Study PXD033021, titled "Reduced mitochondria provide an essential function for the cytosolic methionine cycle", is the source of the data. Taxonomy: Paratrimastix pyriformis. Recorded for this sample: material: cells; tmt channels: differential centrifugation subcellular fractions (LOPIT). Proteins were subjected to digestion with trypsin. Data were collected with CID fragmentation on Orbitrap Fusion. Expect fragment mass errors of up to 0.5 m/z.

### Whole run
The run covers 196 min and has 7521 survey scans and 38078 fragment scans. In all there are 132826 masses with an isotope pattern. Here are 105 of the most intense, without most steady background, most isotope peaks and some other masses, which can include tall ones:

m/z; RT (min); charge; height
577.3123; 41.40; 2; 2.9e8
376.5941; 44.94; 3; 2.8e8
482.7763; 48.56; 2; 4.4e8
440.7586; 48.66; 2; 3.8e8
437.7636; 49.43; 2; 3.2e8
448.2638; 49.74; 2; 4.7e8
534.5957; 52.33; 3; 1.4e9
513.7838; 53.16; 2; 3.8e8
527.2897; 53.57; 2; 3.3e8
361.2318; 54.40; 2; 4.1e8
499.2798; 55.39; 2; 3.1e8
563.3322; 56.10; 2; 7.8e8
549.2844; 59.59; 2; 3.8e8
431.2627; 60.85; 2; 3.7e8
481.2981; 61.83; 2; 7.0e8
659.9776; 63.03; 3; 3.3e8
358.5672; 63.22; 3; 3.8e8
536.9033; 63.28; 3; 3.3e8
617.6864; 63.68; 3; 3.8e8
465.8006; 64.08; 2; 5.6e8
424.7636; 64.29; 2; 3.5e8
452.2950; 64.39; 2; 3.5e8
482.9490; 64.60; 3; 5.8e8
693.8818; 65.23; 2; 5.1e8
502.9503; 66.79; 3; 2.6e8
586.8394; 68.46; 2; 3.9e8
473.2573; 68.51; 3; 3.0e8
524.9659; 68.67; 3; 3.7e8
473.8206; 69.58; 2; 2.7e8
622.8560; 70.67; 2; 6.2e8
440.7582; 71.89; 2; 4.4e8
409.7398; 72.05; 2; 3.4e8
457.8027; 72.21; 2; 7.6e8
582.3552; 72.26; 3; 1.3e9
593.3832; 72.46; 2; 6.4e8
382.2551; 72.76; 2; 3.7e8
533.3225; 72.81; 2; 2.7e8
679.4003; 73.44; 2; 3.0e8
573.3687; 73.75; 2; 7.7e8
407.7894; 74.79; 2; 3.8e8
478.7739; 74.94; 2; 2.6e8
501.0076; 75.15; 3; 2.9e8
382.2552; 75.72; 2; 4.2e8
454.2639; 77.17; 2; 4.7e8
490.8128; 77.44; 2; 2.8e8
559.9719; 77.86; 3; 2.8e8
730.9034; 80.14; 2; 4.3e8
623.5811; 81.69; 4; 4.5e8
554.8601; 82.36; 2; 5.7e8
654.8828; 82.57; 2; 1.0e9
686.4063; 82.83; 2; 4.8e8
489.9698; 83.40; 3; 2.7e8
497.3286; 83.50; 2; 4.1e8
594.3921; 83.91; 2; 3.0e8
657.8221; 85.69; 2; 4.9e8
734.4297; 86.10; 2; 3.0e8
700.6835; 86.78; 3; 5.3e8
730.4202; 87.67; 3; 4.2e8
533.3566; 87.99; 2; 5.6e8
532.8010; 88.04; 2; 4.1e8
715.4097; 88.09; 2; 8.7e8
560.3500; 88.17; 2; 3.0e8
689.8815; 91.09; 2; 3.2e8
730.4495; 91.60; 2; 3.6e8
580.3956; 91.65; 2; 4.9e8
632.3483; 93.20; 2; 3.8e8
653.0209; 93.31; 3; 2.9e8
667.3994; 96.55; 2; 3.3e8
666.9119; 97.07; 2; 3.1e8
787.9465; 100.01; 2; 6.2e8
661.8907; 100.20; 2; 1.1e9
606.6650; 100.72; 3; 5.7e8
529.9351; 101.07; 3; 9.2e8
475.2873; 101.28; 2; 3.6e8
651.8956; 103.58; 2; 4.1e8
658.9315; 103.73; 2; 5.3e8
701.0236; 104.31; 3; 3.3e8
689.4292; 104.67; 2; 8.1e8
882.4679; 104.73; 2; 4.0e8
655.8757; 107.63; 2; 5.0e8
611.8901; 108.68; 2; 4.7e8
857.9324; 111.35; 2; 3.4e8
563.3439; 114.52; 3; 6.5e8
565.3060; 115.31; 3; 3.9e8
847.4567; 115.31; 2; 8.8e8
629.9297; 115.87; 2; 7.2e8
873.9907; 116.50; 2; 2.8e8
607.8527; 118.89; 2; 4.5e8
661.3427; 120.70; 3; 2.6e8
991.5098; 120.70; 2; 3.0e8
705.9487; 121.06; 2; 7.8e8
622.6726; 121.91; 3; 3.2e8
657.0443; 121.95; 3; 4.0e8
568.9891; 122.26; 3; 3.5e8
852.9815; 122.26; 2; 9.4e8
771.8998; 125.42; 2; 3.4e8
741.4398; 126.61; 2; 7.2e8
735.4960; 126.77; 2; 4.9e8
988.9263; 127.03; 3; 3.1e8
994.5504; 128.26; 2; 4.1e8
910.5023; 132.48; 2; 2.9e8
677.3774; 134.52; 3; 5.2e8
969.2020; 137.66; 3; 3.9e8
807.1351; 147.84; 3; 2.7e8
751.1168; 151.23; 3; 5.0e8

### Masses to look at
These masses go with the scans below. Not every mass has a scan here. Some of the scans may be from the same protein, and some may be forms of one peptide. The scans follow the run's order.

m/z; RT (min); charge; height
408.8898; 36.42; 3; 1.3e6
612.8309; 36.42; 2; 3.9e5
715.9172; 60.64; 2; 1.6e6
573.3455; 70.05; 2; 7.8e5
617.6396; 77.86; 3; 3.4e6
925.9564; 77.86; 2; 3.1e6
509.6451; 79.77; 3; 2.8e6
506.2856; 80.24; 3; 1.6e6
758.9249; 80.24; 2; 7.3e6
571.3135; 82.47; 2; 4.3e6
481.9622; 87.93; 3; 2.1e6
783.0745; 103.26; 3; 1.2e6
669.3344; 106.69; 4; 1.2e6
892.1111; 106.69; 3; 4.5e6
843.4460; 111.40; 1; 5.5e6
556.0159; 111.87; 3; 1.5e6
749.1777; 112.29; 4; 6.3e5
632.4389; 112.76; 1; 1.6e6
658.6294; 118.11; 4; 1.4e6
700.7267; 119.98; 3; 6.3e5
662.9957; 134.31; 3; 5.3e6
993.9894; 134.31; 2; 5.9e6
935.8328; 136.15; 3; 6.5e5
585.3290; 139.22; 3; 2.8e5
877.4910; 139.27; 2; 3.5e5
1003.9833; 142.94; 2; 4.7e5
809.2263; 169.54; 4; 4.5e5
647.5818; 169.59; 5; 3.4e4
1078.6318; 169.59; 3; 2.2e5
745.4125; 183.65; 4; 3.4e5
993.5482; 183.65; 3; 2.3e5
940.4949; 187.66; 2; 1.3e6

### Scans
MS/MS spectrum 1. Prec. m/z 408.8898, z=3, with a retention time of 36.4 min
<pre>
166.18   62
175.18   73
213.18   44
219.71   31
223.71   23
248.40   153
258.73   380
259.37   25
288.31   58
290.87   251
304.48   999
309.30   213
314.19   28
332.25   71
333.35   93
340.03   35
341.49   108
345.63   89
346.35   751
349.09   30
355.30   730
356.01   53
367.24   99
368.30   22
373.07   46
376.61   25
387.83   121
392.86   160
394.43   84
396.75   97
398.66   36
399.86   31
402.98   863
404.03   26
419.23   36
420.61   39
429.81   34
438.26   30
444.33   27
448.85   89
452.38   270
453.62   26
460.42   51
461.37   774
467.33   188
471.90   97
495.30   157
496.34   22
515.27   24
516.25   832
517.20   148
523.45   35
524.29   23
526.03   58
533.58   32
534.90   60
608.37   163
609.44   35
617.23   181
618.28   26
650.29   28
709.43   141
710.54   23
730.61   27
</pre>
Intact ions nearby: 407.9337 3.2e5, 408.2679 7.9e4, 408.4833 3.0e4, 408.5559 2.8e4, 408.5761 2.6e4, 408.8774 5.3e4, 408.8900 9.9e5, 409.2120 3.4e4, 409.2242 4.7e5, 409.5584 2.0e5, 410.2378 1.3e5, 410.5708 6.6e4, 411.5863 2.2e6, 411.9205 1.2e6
Peptide call: (tmt)-HAGLTPDER
Confidence: very high, 99%
Fragment ions:
- y1, 175.18
- y3, 419.23
- y4, 516.25
- y4^2+, 258.73
- y5, 617.23
- y5^2+, 309.30
- y7^2+, 394.43
- y8^2+, 429.81
- b1, 367.24
- b2, 438.26
- b3, 495.30
- b3^2+, 248.40
- b4, 608.37
- b4^2+, 304.48
- b5, 709.43
- b5^2+, 355.30
- b7^2+, 461.37
- b5-H2O^2+, 346.35
- b7-H2O^2+, 452.38
- a3, 467.33
- precursor-H2O^3+, 402.98
- b1 13C, 368.30
- b3 13C, 496.34
- y4 13C, 517.20
- b4 13C, 609.44
- y5 13C, 618.28
- b5 13C, 710.54

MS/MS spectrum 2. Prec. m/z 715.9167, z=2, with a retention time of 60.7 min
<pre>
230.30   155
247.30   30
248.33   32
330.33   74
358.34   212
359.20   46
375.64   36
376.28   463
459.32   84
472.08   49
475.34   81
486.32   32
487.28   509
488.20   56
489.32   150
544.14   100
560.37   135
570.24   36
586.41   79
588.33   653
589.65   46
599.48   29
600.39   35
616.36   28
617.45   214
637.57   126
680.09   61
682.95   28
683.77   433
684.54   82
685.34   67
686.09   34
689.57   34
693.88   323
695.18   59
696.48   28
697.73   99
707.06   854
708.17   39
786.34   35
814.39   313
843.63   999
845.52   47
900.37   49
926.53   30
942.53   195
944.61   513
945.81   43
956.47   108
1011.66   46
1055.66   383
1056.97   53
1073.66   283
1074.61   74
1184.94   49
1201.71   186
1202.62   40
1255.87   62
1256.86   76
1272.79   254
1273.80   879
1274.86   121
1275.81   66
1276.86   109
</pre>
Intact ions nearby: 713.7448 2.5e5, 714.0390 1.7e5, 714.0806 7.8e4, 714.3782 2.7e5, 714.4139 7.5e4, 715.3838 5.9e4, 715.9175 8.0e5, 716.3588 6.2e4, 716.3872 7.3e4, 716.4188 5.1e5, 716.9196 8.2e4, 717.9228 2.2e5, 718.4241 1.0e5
Peptide call: (tmt)-QETPEQIK(tmt)
Confidence: very high, 99%
Fragment ions:
- y1, 376.28
- y2, 489.32
- y3, 617.45
- y5, 843.63
- y6, 944.61
- y7, 1073.66
- b2, 487.28
- b3, 588.33
- b5, 814.39
- b6, 942.53
- b7, 1055.66
- y3-H2O, 599.48
- y3-NH3, 600.39
- y6-H2O, 926.53
- a1, 330.33
- a2, 459.32
- a3, 560.37
- b1 or y1-H2O, 358.34
- precursor-H2O^2+, 707.06
- b2 13C, 488.20
- y6 13C, 945.81
- y7 13C, 1074.61

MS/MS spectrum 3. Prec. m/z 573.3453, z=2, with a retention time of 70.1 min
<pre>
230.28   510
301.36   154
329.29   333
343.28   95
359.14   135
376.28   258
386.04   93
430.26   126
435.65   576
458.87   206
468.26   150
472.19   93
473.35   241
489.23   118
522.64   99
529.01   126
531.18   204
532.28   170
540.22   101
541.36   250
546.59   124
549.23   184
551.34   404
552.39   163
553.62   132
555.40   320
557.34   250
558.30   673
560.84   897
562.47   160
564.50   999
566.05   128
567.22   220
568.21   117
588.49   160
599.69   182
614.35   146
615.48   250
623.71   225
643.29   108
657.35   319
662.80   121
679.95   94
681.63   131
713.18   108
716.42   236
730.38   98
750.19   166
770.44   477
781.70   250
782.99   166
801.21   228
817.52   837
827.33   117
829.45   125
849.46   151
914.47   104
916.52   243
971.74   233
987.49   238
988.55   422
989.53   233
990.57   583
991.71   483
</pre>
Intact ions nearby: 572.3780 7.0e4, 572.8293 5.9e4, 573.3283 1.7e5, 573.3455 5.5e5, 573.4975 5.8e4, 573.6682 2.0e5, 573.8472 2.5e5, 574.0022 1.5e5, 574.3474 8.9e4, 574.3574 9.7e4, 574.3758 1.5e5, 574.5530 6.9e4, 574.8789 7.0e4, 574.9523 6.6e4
Peptide call: (tmt)-VTQVLGSGR
Confidence: very high, 99%
Fragment ions:
- y4, 376.28
- y5, 489.23
- y6, 588.49
- y7, 716.42
- y8, 817.52
- b1, 329.29
- b2, 430.26
- b3, 558.30
- b4, 657.35
- b5, 770.44
- b7, 914.47
- b8, 971.74
- b3-H2O, 540.22
- b3-NH3, 541.36
- a1, 301.36
- precursor-H2O^2+, 564.50

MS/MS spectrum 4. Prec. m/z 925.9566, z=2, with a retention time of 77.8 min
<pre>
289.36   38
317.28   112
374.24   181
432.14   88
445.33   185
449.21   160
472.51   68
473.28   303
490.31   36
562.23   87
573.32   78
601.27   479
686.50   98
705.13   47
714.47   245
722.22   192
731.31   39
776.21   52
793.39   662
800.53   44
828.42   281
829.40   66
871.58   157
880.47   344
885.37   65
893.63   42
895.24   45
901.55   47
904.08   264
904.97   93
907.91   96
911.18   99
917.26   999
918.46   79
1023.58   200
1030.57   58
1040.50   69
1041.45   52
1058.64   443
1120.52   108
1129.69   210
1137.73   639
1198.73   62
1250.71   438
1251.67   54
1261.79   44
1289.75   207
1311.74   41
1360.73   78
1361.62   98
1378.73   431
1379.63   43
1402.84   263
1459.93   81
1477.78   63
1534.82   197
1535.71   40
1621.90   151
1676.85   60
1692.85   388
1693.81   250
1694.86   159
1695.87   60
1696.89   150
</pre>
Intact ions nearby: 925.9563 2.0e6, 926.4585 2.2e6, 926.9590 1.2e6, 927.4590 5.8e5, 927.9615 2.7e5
Peptide call: (tmt)-SGVQLNTEAC(cam)IGC(cam)GR
Confidence: very high, 99%
Fragment ions:
- y4, 449.21
- y5, 562.23
- y6, 722.22
- y7, 793.39
- y9, 1023.58
- y10, 1137.73
- y11, 1250.71
- y12, 1378.73
- y13, 1477.78
- y14, 1534.82
- b1, 317.28
- b3, 473.28
- b4, 601.27
- b5, 714.47
- b6, 828.42
- b8, 1058.64
- b9, 1129.69
- b10, 1289.75
- b11, 1402.84
- b12, 1459.93
- b14, 1676.85
- y4-NH3, 432.14
- y10-NH3, 1120.52
- y12-H2O, 1360.73
- y12-NH3, 1361.62
- b8-H2O, 1040.50
- a1, 289.36
- a3, 445.33
- a4, 573.32
- a5, 686.50
- a6, 800.53
- a7, 901.55
- a8, 1030.57
- a10, 1261.79
- b2 or y3-H2O, 374.24
- precursor-H2O^2+, 917.26
- b6 13C, 829.40
- b8-H2O 13C, 1041.45
- y11 13C, 1251.67
- y12 13C, 1379.63
- y14 13C, 1535.71

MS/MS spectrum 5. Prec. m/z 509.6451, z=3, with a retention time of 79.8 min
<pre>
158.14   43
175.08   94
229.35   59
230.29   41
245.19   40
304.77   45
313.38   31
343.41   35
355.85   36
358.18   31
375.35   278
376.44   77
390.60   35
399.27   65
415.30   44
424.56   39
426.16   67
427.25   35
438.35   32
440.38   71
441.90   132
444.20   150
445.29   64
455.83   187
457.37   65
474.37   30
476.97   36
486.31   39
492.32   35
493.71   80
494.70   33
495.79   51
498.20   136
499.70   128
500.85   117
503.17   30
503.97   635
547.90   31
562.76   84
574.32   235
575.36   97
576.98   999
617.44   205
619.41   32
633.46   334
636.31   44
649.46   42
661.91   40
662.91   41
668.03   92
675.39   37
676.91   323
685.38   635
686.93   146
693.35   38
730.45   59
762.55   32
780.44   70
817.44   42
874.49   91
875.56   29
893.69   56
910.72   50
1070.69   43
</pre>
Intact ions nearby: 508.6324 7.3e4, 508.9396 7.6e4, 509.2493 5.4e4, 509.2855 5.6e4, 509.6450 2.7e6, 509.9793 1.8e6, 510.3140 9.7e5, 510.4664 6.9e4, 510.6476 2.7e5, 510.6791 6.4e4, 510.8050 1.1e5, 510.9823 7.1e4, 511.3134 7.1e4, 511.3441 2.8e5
Peptide call: (tmt)-ARPVGSLIELSR
Confidence: very high, 99%
Fragment ions:
- y1, 175.08
- y3, 375.35
- y5, 617.44
- y6, 730.45
- y7, 817.44
- y8, 874.49
- y10, 1070.69
- b2, 457.37
- b6^2+, 399.27
- b7, 910.72
- b7^2+, 455.83
- b9^2+, 576.98
- b10^2+, 633.46
- b11^2+, 676.91
- y3-NH3, 358.18
- y4-H2O, 486.31
- b11-H2O^2+, 668.03
- y3 13C, 376.44
- y8 13C, 875.56

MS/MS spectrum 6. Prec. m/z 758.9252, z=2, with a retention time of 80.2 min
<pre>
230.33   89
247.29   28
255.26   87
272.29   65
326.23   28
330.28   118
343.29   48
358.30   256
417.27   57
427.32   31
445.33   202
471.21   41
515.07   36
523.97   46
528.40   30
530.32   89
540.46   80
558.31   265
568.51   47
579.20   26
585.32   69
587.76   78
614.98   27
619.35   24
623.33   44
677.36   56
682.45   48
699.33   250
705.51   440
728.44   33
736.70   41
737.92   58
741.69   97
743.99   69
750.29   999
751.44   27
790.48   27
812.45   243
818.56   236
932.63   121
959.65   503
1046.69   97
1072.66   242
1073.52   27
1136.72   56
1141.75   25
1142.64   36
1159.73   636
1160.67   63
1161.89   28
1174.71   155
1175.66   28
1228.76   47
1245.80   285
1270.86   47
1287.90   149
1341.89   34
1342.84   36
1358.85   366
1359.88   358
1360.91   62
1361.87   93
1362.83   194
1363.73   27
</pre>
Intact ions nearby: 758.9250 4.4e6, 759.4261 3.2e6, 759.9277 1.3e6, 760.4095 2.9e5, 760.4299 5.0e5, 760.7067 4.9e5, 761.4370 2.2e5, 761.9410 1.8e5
Peptide call: (tmt)-QSLFINNQAPR
Confidence: very high, 99%
Fragment ions:
- y2, 272.29
- y3, 343.29
- y4, 471.21
- y5, 585.32
- y6, 699.33
- y7, 812.45
- y8, 959.65
- y9, 1072.66
- y10, 1159.73
- b1, 358.30
- b2, 445.33
- b3, 558.31
- b4, 705.51
- b5, 818.56
- b6, 932.63
- b7, 1046.69
- b8, 1174.71
- b9, 1245.80
- b10, 1342.84
- y2-NH3, 255.26
- y3-NH3, 326.23
- y6-NH3, 682.45
- y10-H2O, 1141.75
- y10-NH3, 1142.64
- b2-H2O, 427.32
- b3-H2O, 540.46
- b9-NH3, 1228.76
- a1, 330.28
- a2, 417.27
- a3, 530.32
- precursor-H2O^2+, 750.29
- y9 13C, 1073.52
- y10 13C, 1160.67
- b8 13C, 1175.66

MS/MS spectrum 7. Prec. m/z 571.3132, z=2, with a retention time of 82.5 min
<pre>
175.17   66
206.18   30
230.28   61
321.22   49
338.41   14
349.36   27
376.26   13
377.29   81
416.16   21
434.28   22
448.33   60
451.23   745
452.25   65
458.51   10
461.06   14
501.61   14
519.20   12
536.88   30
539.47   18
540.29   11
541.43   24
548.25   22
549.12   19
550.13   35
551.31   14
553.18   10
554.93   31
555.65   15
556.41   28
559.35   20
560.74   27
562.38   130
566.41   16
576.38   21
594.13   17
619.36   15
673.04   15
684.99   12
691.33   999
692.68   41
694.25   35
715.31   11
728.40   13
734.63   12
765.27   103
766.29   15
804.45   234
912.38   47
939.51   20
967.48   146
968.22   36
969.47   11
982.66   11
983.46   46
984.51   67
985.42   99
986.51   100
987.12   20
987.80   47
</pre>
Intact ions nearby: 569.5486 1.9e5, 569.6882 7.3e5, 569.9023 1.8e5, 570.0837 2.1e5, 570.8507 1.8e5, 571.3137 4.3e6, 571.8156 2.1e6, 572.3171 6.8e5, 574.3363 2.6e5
Peptide call: (tmt)-FAQDLYR
Confidence: very high, 99%
Fragment ions:
- y1, 175.17
- y3, 451.23
- y5, 694.25
- y6, 765.27
- b1, 377.29
- b2, 448.33
- b3, 576.38
- b4, 691.33
- b5, 804.45
- b6, 967.48
- y2-NH3, 321.22
- y3-NH3, 434.28
- b3-NH3, 559.35
- a1, 349.36
- precursor-H2O^2+, 562.38
- y3 13C, 452.25
- y6 13C, 766.29

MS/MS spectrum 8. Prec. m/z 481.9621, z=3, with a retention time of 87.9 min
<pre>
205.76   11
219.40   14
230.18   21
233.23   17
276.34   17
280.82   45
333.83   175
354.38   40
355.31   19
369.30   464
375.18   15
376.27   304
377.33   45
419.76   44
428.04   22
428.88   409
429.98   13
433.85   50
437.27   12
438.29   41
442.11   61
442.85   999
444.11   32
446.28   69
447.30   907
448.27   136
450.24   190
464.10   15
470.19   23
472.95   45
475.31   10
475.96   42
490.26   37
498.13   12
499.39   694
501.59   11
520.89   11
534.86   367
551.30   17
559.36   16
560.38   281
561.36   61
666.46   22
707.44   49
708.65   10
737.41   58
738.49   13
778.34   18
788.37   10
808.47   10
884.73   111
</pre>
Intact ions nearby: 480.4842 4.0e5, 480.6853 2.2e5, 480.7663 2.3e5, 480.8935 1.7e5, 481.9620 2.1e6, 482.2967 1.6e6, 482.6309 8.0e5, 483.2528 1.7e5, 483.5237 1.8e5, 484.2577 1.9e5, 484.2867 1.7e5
Peptide call: (tmt)-AHLDAFIAK(tmt)
Confidence: very high, 99%
Fragment ions:
- y1, 376.27
- y2, 447.30
- y3, 560.38
- y3^2+, 280.82
- y4, 707.44
- y4^2+, 354.38
- b2, 438.29
- b4, 666.46
- b4^2+, 333.83
- b5, 737.41
- b5^2+, 369.30
- b6^2+, 442.85
- b7^2+, 499.39
- b8^2+, 534.86
- b6-H2O^2+, 433.85
- b7-H2O^2+, 490.26
- precursor-H2O^3+, 475.96
- y1 13C, 377.33
- y2 13C, 448.27
- y3 13C, 561.36
- b5 13C, 738.49

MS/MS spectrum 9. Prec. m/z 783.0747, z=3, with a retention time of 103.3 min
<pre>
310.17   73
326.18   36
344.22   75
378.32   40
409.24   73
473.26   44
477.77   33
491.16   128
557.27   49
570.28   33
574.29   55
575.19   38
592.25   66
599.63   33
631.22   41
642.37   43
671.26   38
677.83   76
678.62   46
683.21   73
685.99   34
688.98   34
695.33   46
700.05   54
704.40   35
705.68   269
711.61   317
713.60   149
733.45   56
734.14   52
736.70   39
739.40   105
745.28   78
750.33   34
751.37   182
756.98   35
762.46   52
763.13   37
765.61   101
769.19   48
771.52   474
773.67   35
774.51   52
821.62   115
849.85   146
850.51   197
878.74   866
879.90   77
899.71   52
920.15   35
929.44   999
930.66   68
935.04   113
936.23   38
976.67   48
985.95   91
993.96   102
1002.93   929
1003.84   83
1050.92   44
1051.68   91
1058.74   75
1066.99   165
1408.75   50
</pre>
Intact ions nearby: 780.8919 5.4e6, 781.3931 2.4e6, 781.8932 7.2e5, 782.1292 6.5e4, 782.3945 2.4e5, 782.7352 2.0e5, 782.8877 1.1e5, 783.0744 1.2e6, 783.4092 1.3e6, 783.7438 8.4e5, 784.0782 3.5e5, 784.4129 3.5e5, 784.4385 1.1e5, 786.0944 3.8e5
Peptide call: NTQFTGGSEAAESLAVLTHGK(tmt)
Confidence: very high, 99%
Fragment ions:
- y3, 570.28
- y4, 671.26
- y7^2+, 477.77
- y10^2+, 642.37
- y11^2+, 677.83
- y12^2+, 713.60
- y14^2+, 821.62
- y15^2+, 849.85
- y16^2+, 878.74
- y17^2+, 929.44
- y18^2+, 1002.93
- y19^2+, 1066.99
- y19^3+, 711.61
- b3, 344.22
- b4, 491.16
- b5, 592.25
- b3-H2O, 326.18
- b4-H2O, 473.26
- b5-H2O, 574.29
- b6-H2O, 631.22
- y20-H2O^3+ or y20-NH3^3+, 739.40
- y18-H2O^2+ or y18-NH3^2+, 993.96

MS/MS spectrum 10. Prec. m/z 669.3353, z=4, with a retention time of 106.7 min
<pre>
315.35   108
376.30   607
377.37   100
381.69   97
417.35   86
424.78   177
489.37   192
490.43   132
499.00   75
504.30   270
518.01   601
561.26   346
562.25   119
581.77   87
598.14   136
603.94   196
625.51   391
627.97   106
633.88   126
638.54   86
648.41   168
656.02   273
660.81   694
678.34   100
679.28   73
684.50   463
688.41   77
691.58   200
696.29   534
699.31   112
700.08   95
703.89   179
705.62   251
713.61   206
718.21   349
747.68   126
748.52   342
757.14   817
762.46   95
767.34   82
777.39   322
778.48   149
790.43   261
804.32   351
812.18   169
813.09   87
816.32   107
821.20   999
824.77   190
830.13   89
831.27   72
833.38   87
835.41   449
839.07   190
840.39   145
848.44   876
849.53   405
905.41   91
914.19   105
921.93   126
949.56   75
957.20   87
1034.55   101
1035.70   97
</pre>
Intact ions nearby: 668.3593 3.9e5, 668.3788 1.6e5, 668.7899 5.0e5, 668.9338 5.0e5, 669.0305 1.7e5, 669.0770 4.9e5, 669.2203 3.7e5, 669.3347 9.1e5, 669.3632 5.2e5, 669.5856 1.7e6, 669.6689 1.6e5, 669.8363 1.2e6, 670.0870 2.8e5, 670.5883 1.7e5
Peptide call: (tmt)-AVDYVAWQSDQDAYANSGQK(tmt)
Confidence: very high, 99%
Fragment ions:
- y1, 376.30
- y2, 504.30
- y3, 561.26
- y4, 648.41
- y5, 762.46
- y5^2+, 381.69
- y6, 833.38
- y6^2+, 417.35
- y7^2+, 499.00
- y10^2+, 656.02
- y11^2+, 713.61
- y12^2+, 757.14
- y13^2+, 821.20
- y14^2+, 914.19
- y15^2+, 949.56
- b4, 678.34
- b5, 777.39
- b6, 848.44
- b7, 1034.55
- b12^2+, 804.32
- b13^2+, 840.39
- b15^2+, 957.20
- y1 13C, 377.37
- y3 13C, 562.25
- b5 13C, 778.48
- b6 13C, 849.53

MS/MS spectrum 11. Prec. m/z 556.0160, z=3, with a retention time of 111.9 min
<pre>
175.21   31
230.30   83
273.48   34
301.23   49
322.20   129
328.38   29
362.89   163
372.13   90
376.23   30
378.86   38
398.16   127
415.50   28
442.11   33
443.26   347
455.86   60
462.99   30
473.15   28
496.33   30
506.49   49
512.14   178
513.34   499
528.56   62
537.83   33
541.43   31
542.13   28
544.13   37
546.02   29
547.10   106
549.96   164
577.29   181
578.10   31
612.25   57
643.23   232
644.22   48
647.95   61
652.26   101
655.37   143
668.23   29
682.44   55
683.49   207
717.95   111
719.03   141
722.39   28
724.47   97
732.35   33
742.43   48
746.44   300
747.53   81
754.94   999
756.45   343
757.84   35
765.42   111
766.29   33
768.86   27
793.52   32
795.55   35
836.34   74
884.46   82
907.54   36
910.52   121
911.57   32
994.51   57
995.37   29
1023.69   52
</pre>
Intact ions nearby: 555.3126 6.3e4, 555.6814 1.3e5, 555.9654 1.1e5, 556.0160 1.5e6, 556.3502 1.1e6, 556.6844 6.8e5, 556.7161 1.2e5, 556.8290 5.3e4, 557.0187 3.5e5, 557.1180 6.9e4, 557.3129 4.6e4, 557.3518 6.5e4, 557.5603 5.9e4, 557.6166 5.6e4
Peptide call: (tmt)-AAALVSAALRPIAGR
Confidence: very high, 99%
Fragment ions:
- y1, 175.21
- y5, 513.34
- y10^2+, 506.49
- y12^2+, 612.25
- y13^2+, 647.95
- y14^2+, 683.49
- b1, 301.23
- b2, 372.13
- b3, 443.26
- b5, 655.37
- b6, 742.43
- b8, 884.46
- b10^2+, 577.29
- b12^2+, 682.44
- b13^2+, 717.95
- b14^2+, 746.44
- y6-NH3, 652.26
- y7-NH3, 765.42
- y9-NH3, 907.54
- y10-NH3, 994.51
- b6-H2O, 724.47
- y4-H2O or b7-H2O^2+, 398.16
- precursor-H2O^3+, 549.96
- y7-NH3 13C, 766.29
- y10-NH3 13C, 995.37

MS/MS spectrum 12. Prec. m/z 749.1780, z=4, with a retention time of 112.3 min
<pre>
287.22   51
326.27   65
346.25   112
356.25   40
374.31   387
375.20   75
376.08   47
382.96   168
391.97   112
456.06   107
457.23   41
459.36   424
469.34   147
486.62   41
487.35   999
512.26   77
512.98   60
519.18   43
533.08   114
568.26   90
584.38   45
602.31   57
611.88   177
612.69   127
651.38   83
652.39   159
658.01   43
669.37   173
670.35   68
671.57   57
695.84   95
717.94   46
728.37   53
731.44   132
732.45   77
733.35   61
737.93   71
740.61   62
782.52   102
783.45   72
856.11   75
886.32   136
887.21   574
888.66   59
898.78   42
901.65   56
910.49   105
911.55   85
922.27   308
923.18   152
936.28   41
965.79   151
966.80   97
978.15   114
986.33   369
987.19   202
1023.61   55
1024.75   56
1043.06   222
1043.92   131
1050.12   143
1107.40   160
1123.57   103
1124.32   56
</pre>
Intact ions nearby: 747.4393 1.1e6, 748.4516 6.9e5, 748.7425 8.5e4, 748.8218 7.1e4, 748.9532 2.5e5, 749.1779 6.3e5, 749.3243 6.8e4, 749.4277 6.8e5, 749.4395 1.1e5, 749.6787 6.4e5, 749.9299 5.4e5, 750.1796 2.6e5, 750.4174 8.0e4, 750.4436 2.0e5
Peptide call: (tmt)-APAVTIQIQAPERPVEPAFPALHGVR
Confidence: very high, 99%
Fragment ions:
- y6, 652.39
- y10^2+, 533.08
- y16^2+, 886.32
- y17^2+, 922.27
- y18^2+, 986.33
- y19^2+, 1043.06
- b3, 469.34
- b4, 568.26
- b5, 669.37
- b6, 782.52
- b6^2+, 391.97
- b7, 910.49
- b8, 1023.61
- b16^2+, 965.79
- y7-H2O, 731.44
- b5-H2O, 651.38
- y13^2+ or y19^3+, 695.84
- b19^2+ or a9, 1123.57
- b5 13C, 670.35

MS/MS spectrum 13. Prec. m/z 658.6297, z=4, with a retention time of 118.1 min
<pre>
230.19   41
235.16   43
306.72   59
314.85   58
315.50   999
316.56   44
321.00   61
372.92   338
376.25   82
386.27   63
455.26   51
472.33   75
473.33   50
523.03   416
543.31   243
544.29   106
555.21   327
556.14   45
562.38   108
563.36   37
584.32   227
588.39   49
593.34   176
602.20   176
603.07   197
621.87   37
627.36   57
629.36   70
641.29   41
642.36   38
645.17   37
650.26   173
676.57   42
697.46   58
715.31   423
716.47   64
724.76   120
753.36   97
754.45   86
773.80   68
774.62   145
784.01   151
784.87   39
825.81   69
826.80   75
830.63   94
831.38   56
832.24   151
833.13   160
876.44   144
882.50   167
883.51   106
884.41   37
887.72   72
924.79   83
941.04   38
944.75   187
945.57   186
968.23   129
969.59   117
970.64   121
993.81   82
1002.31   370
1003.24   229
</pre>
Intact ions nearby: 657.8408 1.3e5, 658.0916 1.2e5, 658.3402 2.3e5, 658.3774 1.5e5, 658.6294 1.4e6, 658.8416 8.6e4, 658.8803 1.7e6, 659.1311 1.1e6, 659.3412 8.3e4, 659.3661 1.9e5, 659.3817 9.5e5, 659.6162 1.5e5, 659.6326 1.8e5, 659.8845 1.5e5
Peptide call: (tmt)-LEAPIESPHIMVLIDDPK(tmt)R
Confidence: very high, 99%
Fragment ions:
- y3, 629.36
- y4^2+, 372.92
- y10^2+, 715.31
- y11^3+, 523.03
- y12^2+, 832.24
- y12^3+, 555.21
- y13^3+, 584.32
- b2, 472.33
- b3, 543.31
- b5, 753.36
- b6, 882.50
- b7, 969.59
- b9^2+, 602.20
- b11^2+, 724.76
- b13^2+, 830.63
- b15^2+, 944.75
- b16^2+, 1002.31
- y3^2+ or a1, 315.50
- b9-H2O^2+ or y8^2+, 593.34
- b3 13C, 544.29
- b6 13C, 883.51

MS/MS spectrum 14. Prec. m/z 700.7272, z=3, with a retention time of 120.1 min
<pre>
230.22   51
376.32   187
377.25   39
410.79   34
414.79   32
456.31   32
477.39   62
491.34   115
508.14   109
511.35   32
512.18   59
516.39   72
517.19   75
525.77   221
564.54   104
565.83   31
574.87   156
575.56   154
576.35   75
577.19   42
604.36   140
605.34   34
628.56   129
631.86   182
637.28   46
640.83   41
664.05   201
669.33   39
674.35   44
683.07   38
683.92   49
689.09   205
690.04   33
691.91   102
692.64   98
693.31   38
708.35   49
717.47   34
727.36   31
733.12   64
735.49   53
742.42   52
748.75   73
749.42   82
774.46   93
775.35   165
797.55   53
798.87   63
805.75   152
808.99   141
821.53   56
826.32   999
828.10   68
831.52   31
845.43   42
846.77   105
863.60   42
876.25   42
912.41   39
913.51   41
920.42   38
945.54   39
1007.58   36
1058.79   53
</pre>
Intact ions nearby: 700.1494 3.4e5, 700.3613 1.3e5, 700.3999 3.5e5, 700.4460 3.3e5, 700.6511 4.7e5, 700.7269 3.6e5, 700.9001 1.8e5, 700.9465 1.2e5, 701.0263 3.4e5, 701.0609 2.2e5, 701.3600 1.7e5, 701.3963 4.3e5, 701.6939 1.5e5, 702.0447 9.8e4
Peptide call: (tmt)-FAHENWLQAGLLDK(tmt)
Confidence: very high, 99%
Fragment ions:
- y1, 376.32
- y2, 491.34
- y3, 604.36
- y4, 717.47
- y5, 774.46
- y6, 845.43
- y13^3+, 575.56
- b6^2+, 508.14
- b7^2+, 564.54
- b8^2+, 628.56
- b9^2+, 664.05
- b10^2+, 692.64
- b12^2+, 805.75
- y3 13C, 605.34

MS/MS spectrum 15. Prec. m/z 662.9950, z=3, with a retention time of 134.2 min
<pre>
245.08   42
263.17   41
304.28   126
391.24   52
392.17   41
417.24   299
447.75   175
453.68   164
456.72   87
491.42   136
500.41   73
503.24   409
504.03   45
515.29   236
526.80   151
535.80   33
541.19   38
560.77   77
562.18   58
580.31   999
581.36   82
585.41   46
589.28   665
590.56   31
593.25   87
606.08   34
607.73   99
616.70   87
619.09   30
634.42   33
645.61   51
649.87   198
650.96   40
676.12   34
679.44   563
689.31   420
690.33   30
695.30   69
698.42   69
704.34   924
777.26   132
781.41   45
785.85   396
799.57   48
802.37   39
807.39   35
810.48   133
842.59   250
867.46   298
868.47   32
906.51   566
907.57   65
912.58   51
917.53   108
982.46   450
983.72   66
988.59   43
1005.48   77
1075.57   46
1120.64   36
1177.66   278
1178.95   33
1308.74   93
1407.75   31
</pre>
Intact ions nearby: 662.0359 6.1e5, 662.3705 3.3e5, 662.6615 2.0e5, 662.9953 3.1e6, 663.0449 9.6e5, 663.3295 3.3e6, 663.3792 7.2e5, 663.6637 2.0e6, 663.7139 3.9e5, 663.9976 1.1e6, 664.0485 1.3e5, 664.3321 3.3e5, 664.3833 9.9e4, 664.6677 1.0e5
Peptide call: (tmt)-EGVFDEVDGMVYIER
Confidence: very high, 99%
Fragment ions:
- y2, 304.28
- y3, 417.24
- y4, 580.31
- y5, 679.44
- y6, 810.48
- y7, 867.46
- y8, 982.46
- y10^2+, 606.08
- b3, 515.29
- b6, 906.51
- b6^2+, 453.68
- b7, 1005.48
- b7^2+, 503.24
- b8, 1120.64
- b8^2+, 560.77
- b9, 1177.66
- b9^2+, 589.28
- b10, 1308.74
- b11, 1407.75
- b11^2+, 704.34
- b12^2+, 785.85
- b13^2+, 842.59
- a4, 634.42
- y4 13C, 581.36
- y7 13C, 868.47
- b6 13C, 907.57

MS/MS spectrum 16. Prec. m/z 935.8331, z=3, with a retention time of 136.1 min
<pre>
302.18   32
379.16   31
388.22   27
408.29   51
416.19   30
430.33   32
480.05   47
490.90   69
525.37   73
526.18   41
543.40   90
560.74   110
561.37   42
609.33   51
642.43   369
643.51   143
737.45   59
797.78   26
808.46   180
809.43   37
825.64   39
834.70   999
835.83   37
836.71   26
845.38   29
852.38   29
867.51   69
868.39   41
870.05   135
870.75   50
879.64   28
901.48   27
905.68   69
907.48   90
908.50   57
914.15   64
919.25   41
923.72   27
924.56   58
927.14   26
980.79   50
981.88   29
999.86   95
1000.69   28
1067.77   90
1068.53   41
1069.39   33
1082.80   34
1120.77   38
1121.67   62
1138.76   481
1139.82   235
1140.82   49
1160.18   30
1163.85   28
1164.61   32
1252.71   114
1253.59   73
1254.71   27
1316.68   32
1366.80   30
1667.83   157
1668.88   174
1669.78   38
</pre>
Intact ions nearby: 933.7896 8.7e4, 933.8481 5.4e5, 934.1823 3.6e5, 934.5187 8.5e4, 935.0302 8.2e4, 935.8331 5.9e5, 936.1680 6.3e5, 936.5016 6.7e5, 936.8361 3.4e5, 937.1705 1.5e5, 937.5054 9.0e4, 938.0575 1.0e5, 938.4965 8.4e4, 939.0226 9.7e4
Peptide call: (tmt)-TVIVPQLSAPGM(ox)NPTFVAQETGFR
Confidence: very high, 99%
Fragment ions:
- y3, 379.16
- y5, 609.33
- y6, 737.45
- y7, 808.46
- y8, 907.48
- y11, 1252.71
- y12, 1366.80
- y15, 1667.83
- y15^2+, 834.70
- y16^2+, 870.05
- y20^2+, 1082.80
- b2, 430.33
- b3, 543.40
- b4, 642.43
- b7, 980.79
- b8, 1067.77
- b9, 1138.76
- b17^2+, 999.86
- b20^2+, 1163.85
- b3-H2O, 525.37
- b9-H2O, 1120.77
- b9-NH3, 1121.67
- b4 13C, 643.51
- y7 13C, 809.43
- y8 13C, 908.50
- b7 13C, 981.88
- b9 13C, 1139.82
- y11 13C, 1253.59
- y15 13C, 1668.88

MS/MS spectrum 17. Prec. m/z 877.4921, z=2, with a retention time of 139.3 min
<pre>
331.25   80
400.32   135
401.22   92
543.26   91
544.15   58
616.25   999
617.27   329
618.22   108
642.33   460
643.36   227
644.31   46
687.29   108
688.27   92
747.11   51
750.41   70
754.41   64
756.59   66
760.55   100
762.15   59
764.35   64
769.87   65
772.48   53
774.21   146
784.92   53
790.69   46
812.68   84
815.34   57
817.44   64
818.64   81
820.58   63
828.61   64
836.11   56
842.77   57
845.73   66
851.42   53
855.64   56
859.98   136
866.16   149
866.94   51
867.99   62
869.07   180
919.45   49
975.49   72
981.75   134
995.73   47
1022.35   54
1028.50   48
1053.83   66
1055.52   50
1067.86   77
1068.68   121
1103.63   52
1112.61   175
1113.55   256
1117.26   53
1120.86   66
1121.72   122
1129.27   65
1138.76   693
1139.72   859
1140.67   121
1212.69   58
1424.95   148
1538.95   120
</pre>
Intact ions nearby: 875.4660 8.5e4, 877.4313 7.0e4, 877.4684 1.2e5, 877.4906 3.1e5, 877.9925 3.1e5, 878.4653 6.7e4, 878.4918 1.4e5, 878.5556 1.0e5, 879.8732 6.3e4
Relative to scan 16, the neutral mass is about 1051.51 Da lighter. The peaks in common include that scan's b3, b4 and b9. Shifted by that mass: that scan's y15 to 616.25 (y6 here).
Peptide call: (tmt)-TVIVPQLSAPGMNPT
Confidence: very high, 99%
Fragment ions:
- y6, 616.25
- y7, 687.29
- y8, 774.21
- y11, 1112.61
- b3, 543.26
- b4, 642.33
- b9, 1138.76
- b9-H2O, 1120.86
- b9-NH3, 1121.72
- y6 13C, 617.27
- b4 13C, 643.36

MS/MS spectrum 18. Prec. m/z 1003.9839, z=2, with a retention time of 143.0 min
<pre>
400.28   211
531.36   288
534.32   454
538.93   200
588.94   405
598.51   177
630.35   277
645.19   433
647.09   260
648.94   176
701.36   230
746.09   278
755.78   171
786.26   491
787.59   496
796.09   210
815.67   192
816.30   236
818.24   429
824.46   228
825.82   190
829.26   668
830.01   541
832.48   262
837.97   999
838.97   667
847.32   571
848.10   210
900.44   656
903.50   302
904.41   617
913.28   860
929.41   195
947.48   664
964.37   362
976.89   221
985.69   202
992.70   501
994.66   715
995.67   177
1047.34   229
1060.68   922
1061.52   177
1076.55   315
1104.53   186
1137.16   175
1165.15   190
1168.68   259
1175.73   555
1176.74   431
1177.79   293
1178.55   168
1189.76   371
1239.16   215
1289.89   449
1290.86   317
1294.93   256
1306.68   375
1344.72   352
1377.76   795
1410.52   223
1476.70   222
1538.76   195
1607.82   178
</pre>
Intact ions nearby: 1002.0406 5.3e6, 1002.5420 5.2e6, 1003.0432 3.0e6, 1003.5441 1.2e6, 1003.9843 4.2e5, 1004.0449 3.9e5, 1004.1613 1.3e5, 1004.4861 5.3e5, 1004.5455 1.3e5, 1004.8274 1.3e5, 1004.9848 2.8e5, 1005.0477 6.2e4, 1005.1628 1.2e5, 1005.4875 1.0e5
Peptide call: (tmt)-GLMVAMDLEGYEYMR
Confidence: very high, 99%
Fragment ions:
- y4, 598.51
- y6, 818.24
- y7, 947.48
- y9, 1175.73
- y10, 1306.68
- y11, 1377.76
- y12, 1476.70
- y13, 1607.82
- b2, 400.28
- b3, 531.36
- b4, 630.35
- b5, 701.36
- b6, 832.48
- b9, 1189.76
- b12, 1538.76
- y7-H2O or b7-H2O, 929.41
- y8 or b8, 1060.68
- y9 13C, 1176.74

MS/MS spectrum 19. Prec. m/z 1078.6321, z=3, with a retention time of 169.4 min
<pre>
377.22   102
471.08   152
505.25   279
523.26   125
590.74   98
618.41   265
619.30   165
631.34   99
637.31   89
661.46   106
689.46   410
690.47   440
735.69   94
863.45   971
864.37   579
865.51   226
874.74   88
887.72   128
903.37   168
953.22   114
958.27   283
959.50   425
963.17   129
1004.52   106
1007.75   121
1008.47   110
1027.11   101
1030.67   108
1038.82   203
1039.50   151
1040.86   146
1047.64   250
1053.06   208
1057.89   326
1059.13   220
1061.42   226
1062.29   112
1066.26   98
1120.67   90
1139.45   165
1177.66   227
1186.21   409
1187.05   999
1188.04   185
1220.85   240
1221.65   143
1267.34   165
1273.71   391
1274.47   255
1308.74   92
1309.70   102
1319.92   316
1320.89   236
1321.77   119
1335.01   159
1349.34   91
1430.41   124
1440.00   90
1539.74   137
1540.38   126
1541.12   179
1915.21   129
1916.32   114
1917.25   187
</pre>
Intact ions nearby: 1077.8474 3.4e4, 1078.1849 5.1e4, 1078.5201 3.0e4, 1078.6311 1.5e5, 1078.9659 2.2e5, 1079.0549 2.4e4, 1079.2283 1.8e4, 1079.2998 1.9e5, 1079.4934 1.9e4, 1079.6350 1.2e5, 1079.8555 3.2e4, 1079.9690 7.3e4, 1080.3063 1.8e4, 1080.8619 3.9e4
Peptide call: (tmt)-FGALAPTAVYVPLEEILK(tmt)PENFK(tmt)
Confidence: very high, 99%
Fragment ions:
- y2, 523.26
- y3, 637.31
- y5, 863.45
- y12, 1915.21
- y12^2+, 958.27
- y18^2+, 1273.71
- y19^2+, 1308.74
- b1, 377.22
- b3, 505.25
- b4, 618.41
- b5, 689.46
- b7, 887.72
- b9, 1057.89
- b11, 1319.92
- b18^2+, 1186.21
- b9-H2O, 1039.50
- a5, 661.46
- y13^2+ or b17^2+, 1007.75
- y6 or b10, 1220.85
- y5 13C, 864.37
- b11 13C, 1320.89
- y12 13C, 1916.32

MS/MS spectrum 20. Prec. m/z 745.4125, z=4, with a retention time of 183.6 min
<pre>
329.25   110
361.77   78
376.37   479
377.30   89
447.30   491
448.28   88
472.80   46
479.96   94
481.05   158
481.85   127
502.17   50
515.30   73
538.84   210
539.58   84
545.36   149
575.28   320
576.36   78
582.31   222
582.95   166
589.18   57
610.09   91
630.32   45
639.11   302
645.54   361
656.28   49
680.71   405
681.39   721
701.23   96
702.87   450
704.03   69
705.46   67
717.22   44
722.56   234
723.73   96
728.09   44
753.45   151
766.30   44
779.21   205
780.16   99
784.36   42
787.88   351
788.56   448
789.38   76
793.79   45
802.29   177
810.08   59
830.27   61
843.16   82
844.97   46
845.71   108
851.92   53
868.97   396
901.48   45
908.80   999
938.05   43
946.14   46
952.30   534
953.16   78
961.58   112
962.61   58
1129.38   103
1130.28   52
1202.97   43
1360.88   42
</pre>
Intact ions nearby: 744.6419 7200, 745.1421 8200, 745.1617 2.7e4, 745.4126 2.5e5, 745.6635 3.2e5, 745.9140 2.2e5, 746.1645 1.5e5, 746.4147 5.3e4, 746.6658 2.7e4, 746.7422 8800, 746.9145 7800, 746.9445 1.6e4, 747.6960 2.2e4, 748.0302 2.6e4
Peptide call: (tmt)-VPASAYSAIEAALTQLSDPAAFQAK(tmt)
Confidence: very high, 99%
Fragment ions:
- y1, 376.37
- y2, 447.30
- y3, 575.28
- y4, 722.56
- y4^2+, 361.77
- y7, 961.58
- y8^2+, 538.84
- y9^2+, 582.31
- y10^2+, 639.11
- y11^2+, 702.87
- y12^2+, 753.45
- y13^2+, 810.08
- y14^2+, 845.71
- b1, 329.25
- b9^2+, 545.36
- b10^2+, 610.09
- b11^2+, 645.54
- b12, 1360.88
- b12^2+, 680.71
- b14^2+, 787.88
- b15^2+, 851.92
- b16^2+, 908.80
- b17^2+, 952.30
- b21^2+, 1129.38
- b22^2+, 1202.97
- y4-NH3, 705.46
- b14-H2O^2+, 779.21
- b15-H2O^2+, 843.16
- y1 13C, 377.30
- y2 13C, 448.28
- y3 13C, 576.36
- y4 13C, 723.73
- y7 13C, 962.61

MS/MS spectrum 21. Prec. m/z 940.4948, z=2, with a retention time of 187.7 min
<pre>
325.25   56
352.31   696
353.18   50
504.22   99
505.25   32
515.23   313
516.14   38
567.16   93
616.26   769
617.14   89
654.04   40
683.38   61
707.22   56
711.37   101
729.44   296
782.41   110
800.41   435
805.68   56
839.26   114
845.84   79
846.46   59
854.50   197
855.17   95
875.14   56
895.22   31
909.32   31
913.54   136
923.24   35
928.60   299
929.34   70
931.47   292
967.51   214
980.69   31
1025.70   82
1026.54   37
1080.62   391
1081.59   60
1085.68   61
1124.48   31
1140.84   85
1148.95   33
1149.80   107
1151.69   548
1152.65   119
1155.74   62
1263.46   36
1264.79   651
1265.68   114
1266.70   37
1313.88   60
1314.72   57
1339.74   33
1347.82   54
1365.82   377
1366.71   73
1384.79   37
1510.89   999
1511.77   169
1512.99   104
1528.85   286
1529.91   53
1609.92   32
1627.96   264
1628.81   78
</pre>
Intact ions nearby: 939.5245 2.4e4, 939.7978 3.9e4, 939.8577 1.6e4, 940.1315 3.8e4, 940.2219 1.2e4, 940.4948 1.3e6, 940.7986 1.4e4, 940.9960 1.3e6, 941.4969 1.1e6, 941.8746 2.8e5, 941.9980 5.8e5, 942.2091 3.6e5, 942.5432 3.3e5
Peptide call: no peptide assigned

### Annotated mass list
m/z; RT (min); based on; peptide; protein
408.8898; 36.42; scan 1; (tmt)-HAGLTPDER; U-box domain-containing protein (A0ABQ8UQ88)
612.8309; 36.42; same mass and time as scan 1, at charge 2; (tmt)-HAGLTPDER; U-box domain-containing protein (A0ABQ8UQ88)
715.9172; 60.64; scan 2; (tmt)-QETPEQIK(tmt); Cilia- and flagella-associated protein 53 (A0ABQ8UC68)
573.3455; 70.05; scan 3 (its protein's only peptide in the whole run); (tmt)-VTQVLGSGR; S1-like domain-containing protein (A0ABQ8URR8) (rests on one peptide)
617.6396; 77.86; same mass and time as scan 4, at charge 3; (tmt)-SGVQLNTEAC(cam)IGC(cam)GR; Mercury methyltransferase HgcAB (A0ABQ8UI74)
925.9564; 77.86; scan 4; (tmt)-SGVQLNTEAC(cam)IGC(cam)GR; Mercury methyltransferase HgcAB (A0ABQ8UI74)
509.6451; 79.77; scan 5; (tmt)-ARPVGSLIELSR; Uncharacterized protein (A0ABQ8U7J3)
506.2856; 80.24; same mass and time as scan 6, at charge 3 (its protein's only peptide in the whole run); (tmt)-QSLFINNQAPR; Right handed beta helix domain-containing protein (A0ABQ8UK05) (rests on one peptide)
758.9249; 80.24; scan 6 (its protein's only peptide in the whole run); (tmt)-QSLFINNQAPR; Right handed beta helix domain-containing protein (A0ABQ8UK05) (rests on one peptide)
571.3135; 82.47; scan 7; (tmt)-FAQDLYR; Ubiquitin carboxyl-terminal hydrolase 47 (A0ABQ8UT95)
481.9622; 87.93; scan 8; (tmt)-AHLDAFIAK(tmt); Bifunctional protein FolD (A0ABQ8UHG2)
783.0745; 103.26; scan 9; NTQFTGGSEAAESLAVLTHGK(tmt); Delta-1-pyrroline-5-carboxylate dehydrogenase 12A1 (A0ABQ8UDH5)
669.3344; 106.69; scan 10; (tmt)-AVDYVAWQSDQDAYANSGQK(tmt); Delta-1-pyrroline-5-carboxylate dehydrogenase 12A1 (A0ABQ8UDH5)
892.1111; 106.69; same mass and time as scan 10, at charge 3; (tmt)-AVDYVAWQSDQDAYANSGQK(tmt); Delta-1-pyrroline-5-carboxylate dehydrogenase 12A1 (A0ABQ8UDH5)
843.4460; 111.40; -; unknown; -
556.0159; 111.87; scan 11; (tmt)-AAALVSAALRPIAGR; Mercury methyltransferase HgcAB (A0ABQ8UI74)
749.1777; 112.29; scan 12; (tmt)-APAVTIQIQAPERPVEPAFPALHGVR; U-box domain-containing protein (A0ABQ8UQ88)
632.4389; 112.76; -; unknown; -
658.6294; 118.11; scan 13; (tmt)-LEAPIESPHIMVLIDDPK(tmt)R; Bifunctional protein FolD (A0ABQ8UHG2)
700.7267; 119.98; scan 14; (tmt)-FAHENWLQAGLLDK(tmt); Delta-1-pyrroline-5-carboxylate dehydrogenase 12A1 (A0ABQ8UDH5)
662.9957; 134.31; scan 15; (tmt)-EGVFDEVDGMVYIER; Bifunctional protein FolD (A0ABQ8UHG2)
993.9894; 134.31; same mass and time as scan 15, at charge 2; (tmt)-EGVFDEVDGMVYIER; Bifunctional protein FolD (A0ABQ8UHG2)
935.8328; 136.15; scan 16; (tmt)-TVIVPQLSAPGM(ox)NPTFVAQETGFR; Mercury methyltransferase HgcAB (A0ABQ8UI74)
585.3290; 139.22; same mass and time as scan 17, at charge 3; (tmt)-TVIVPQLSAPGMNPT; Mercury methyltransferase HgcAB (A0ABQ8UI74)
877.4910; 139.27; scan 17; (tmt)-TVIVPQLSAPGMNPT; Mercury methyltransferase HgcAB (A0ABQ8UI74)
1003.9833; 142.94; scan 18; (tmt)-GLMVAMDLEGYEYMR; Bifunctional protein FolD (A0ABQ8UHG2)
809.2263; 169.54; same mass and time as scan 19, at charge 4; (tmt)-FGALAPTAVYVPLEEILK(tmt)PENFK(tmt); Delta-1-pyrroline-5-carboxylate dehydrogenase 12A1 (A0ABQ8UDH5)
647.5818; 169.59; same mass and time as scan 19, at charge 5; (tmt)-FGALAPTAVYVPLEEILK(tmt)PENFK(tmt); Delta-1-pyrroline-5-carboxylate dehydrogenase 12A1 (A0ABQ8UDH5)
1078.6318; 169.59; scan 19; (tmt)-FGALAPTAVYVPLEEILK(tmt)PENFK(tmt); Delta-1-pyrroline-5-carboxylate dehydrogenase 12A1 (A0ABQ8UDH5)
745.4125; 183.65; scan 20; (tmt)-VPASAYSAIEAALTQLSDPAAFQAK(tmt); Bifunctional protein FolD (A0ABQ8UHG2)
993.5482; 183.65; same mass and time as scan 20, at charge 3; (tmt)-VPASAYSAIEAALTQLSDPAAFQAK(tmt); Bifunctional protein FolD (A0ABQ8UHG2)
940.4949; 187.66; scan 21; unknown; -

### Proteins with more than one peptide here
- Scans 1 and 12: 2 peptides of U-box domain-containing protein (PAPYR_4097, A0ABQ8UQ88). These scans cover residues 38-46 and 782-807 of its 917 residues.
- Scans 4, 11, 16 and 17: 4 peptides of Mercury methyltransferase HgcAB (PAPYR_7512, A0ABQ8UI74). These scans cover residues 129-152, 256-270 and 347-361 of its 432 residues.
- Scans 8, 13, 15, 18 and 20: 5 peptides of Bifunctional protein FolD (PAPYR_7243, A0ABQ8UHG2). These scans cover residues 86-100, 110-124, 154-172, 205-229 and 377-385 of its 457 residues.
- Scans 9, 10, 14 and 19: 4 peptides of Delta-1-pyrroline-5-carboxylate dehydrogenase 12A1 (PAPYR_7217, A0ABQ8UDH5). These scans cover residues 269-289, 308-327, 335-348 and 405-427 of its 547 residues.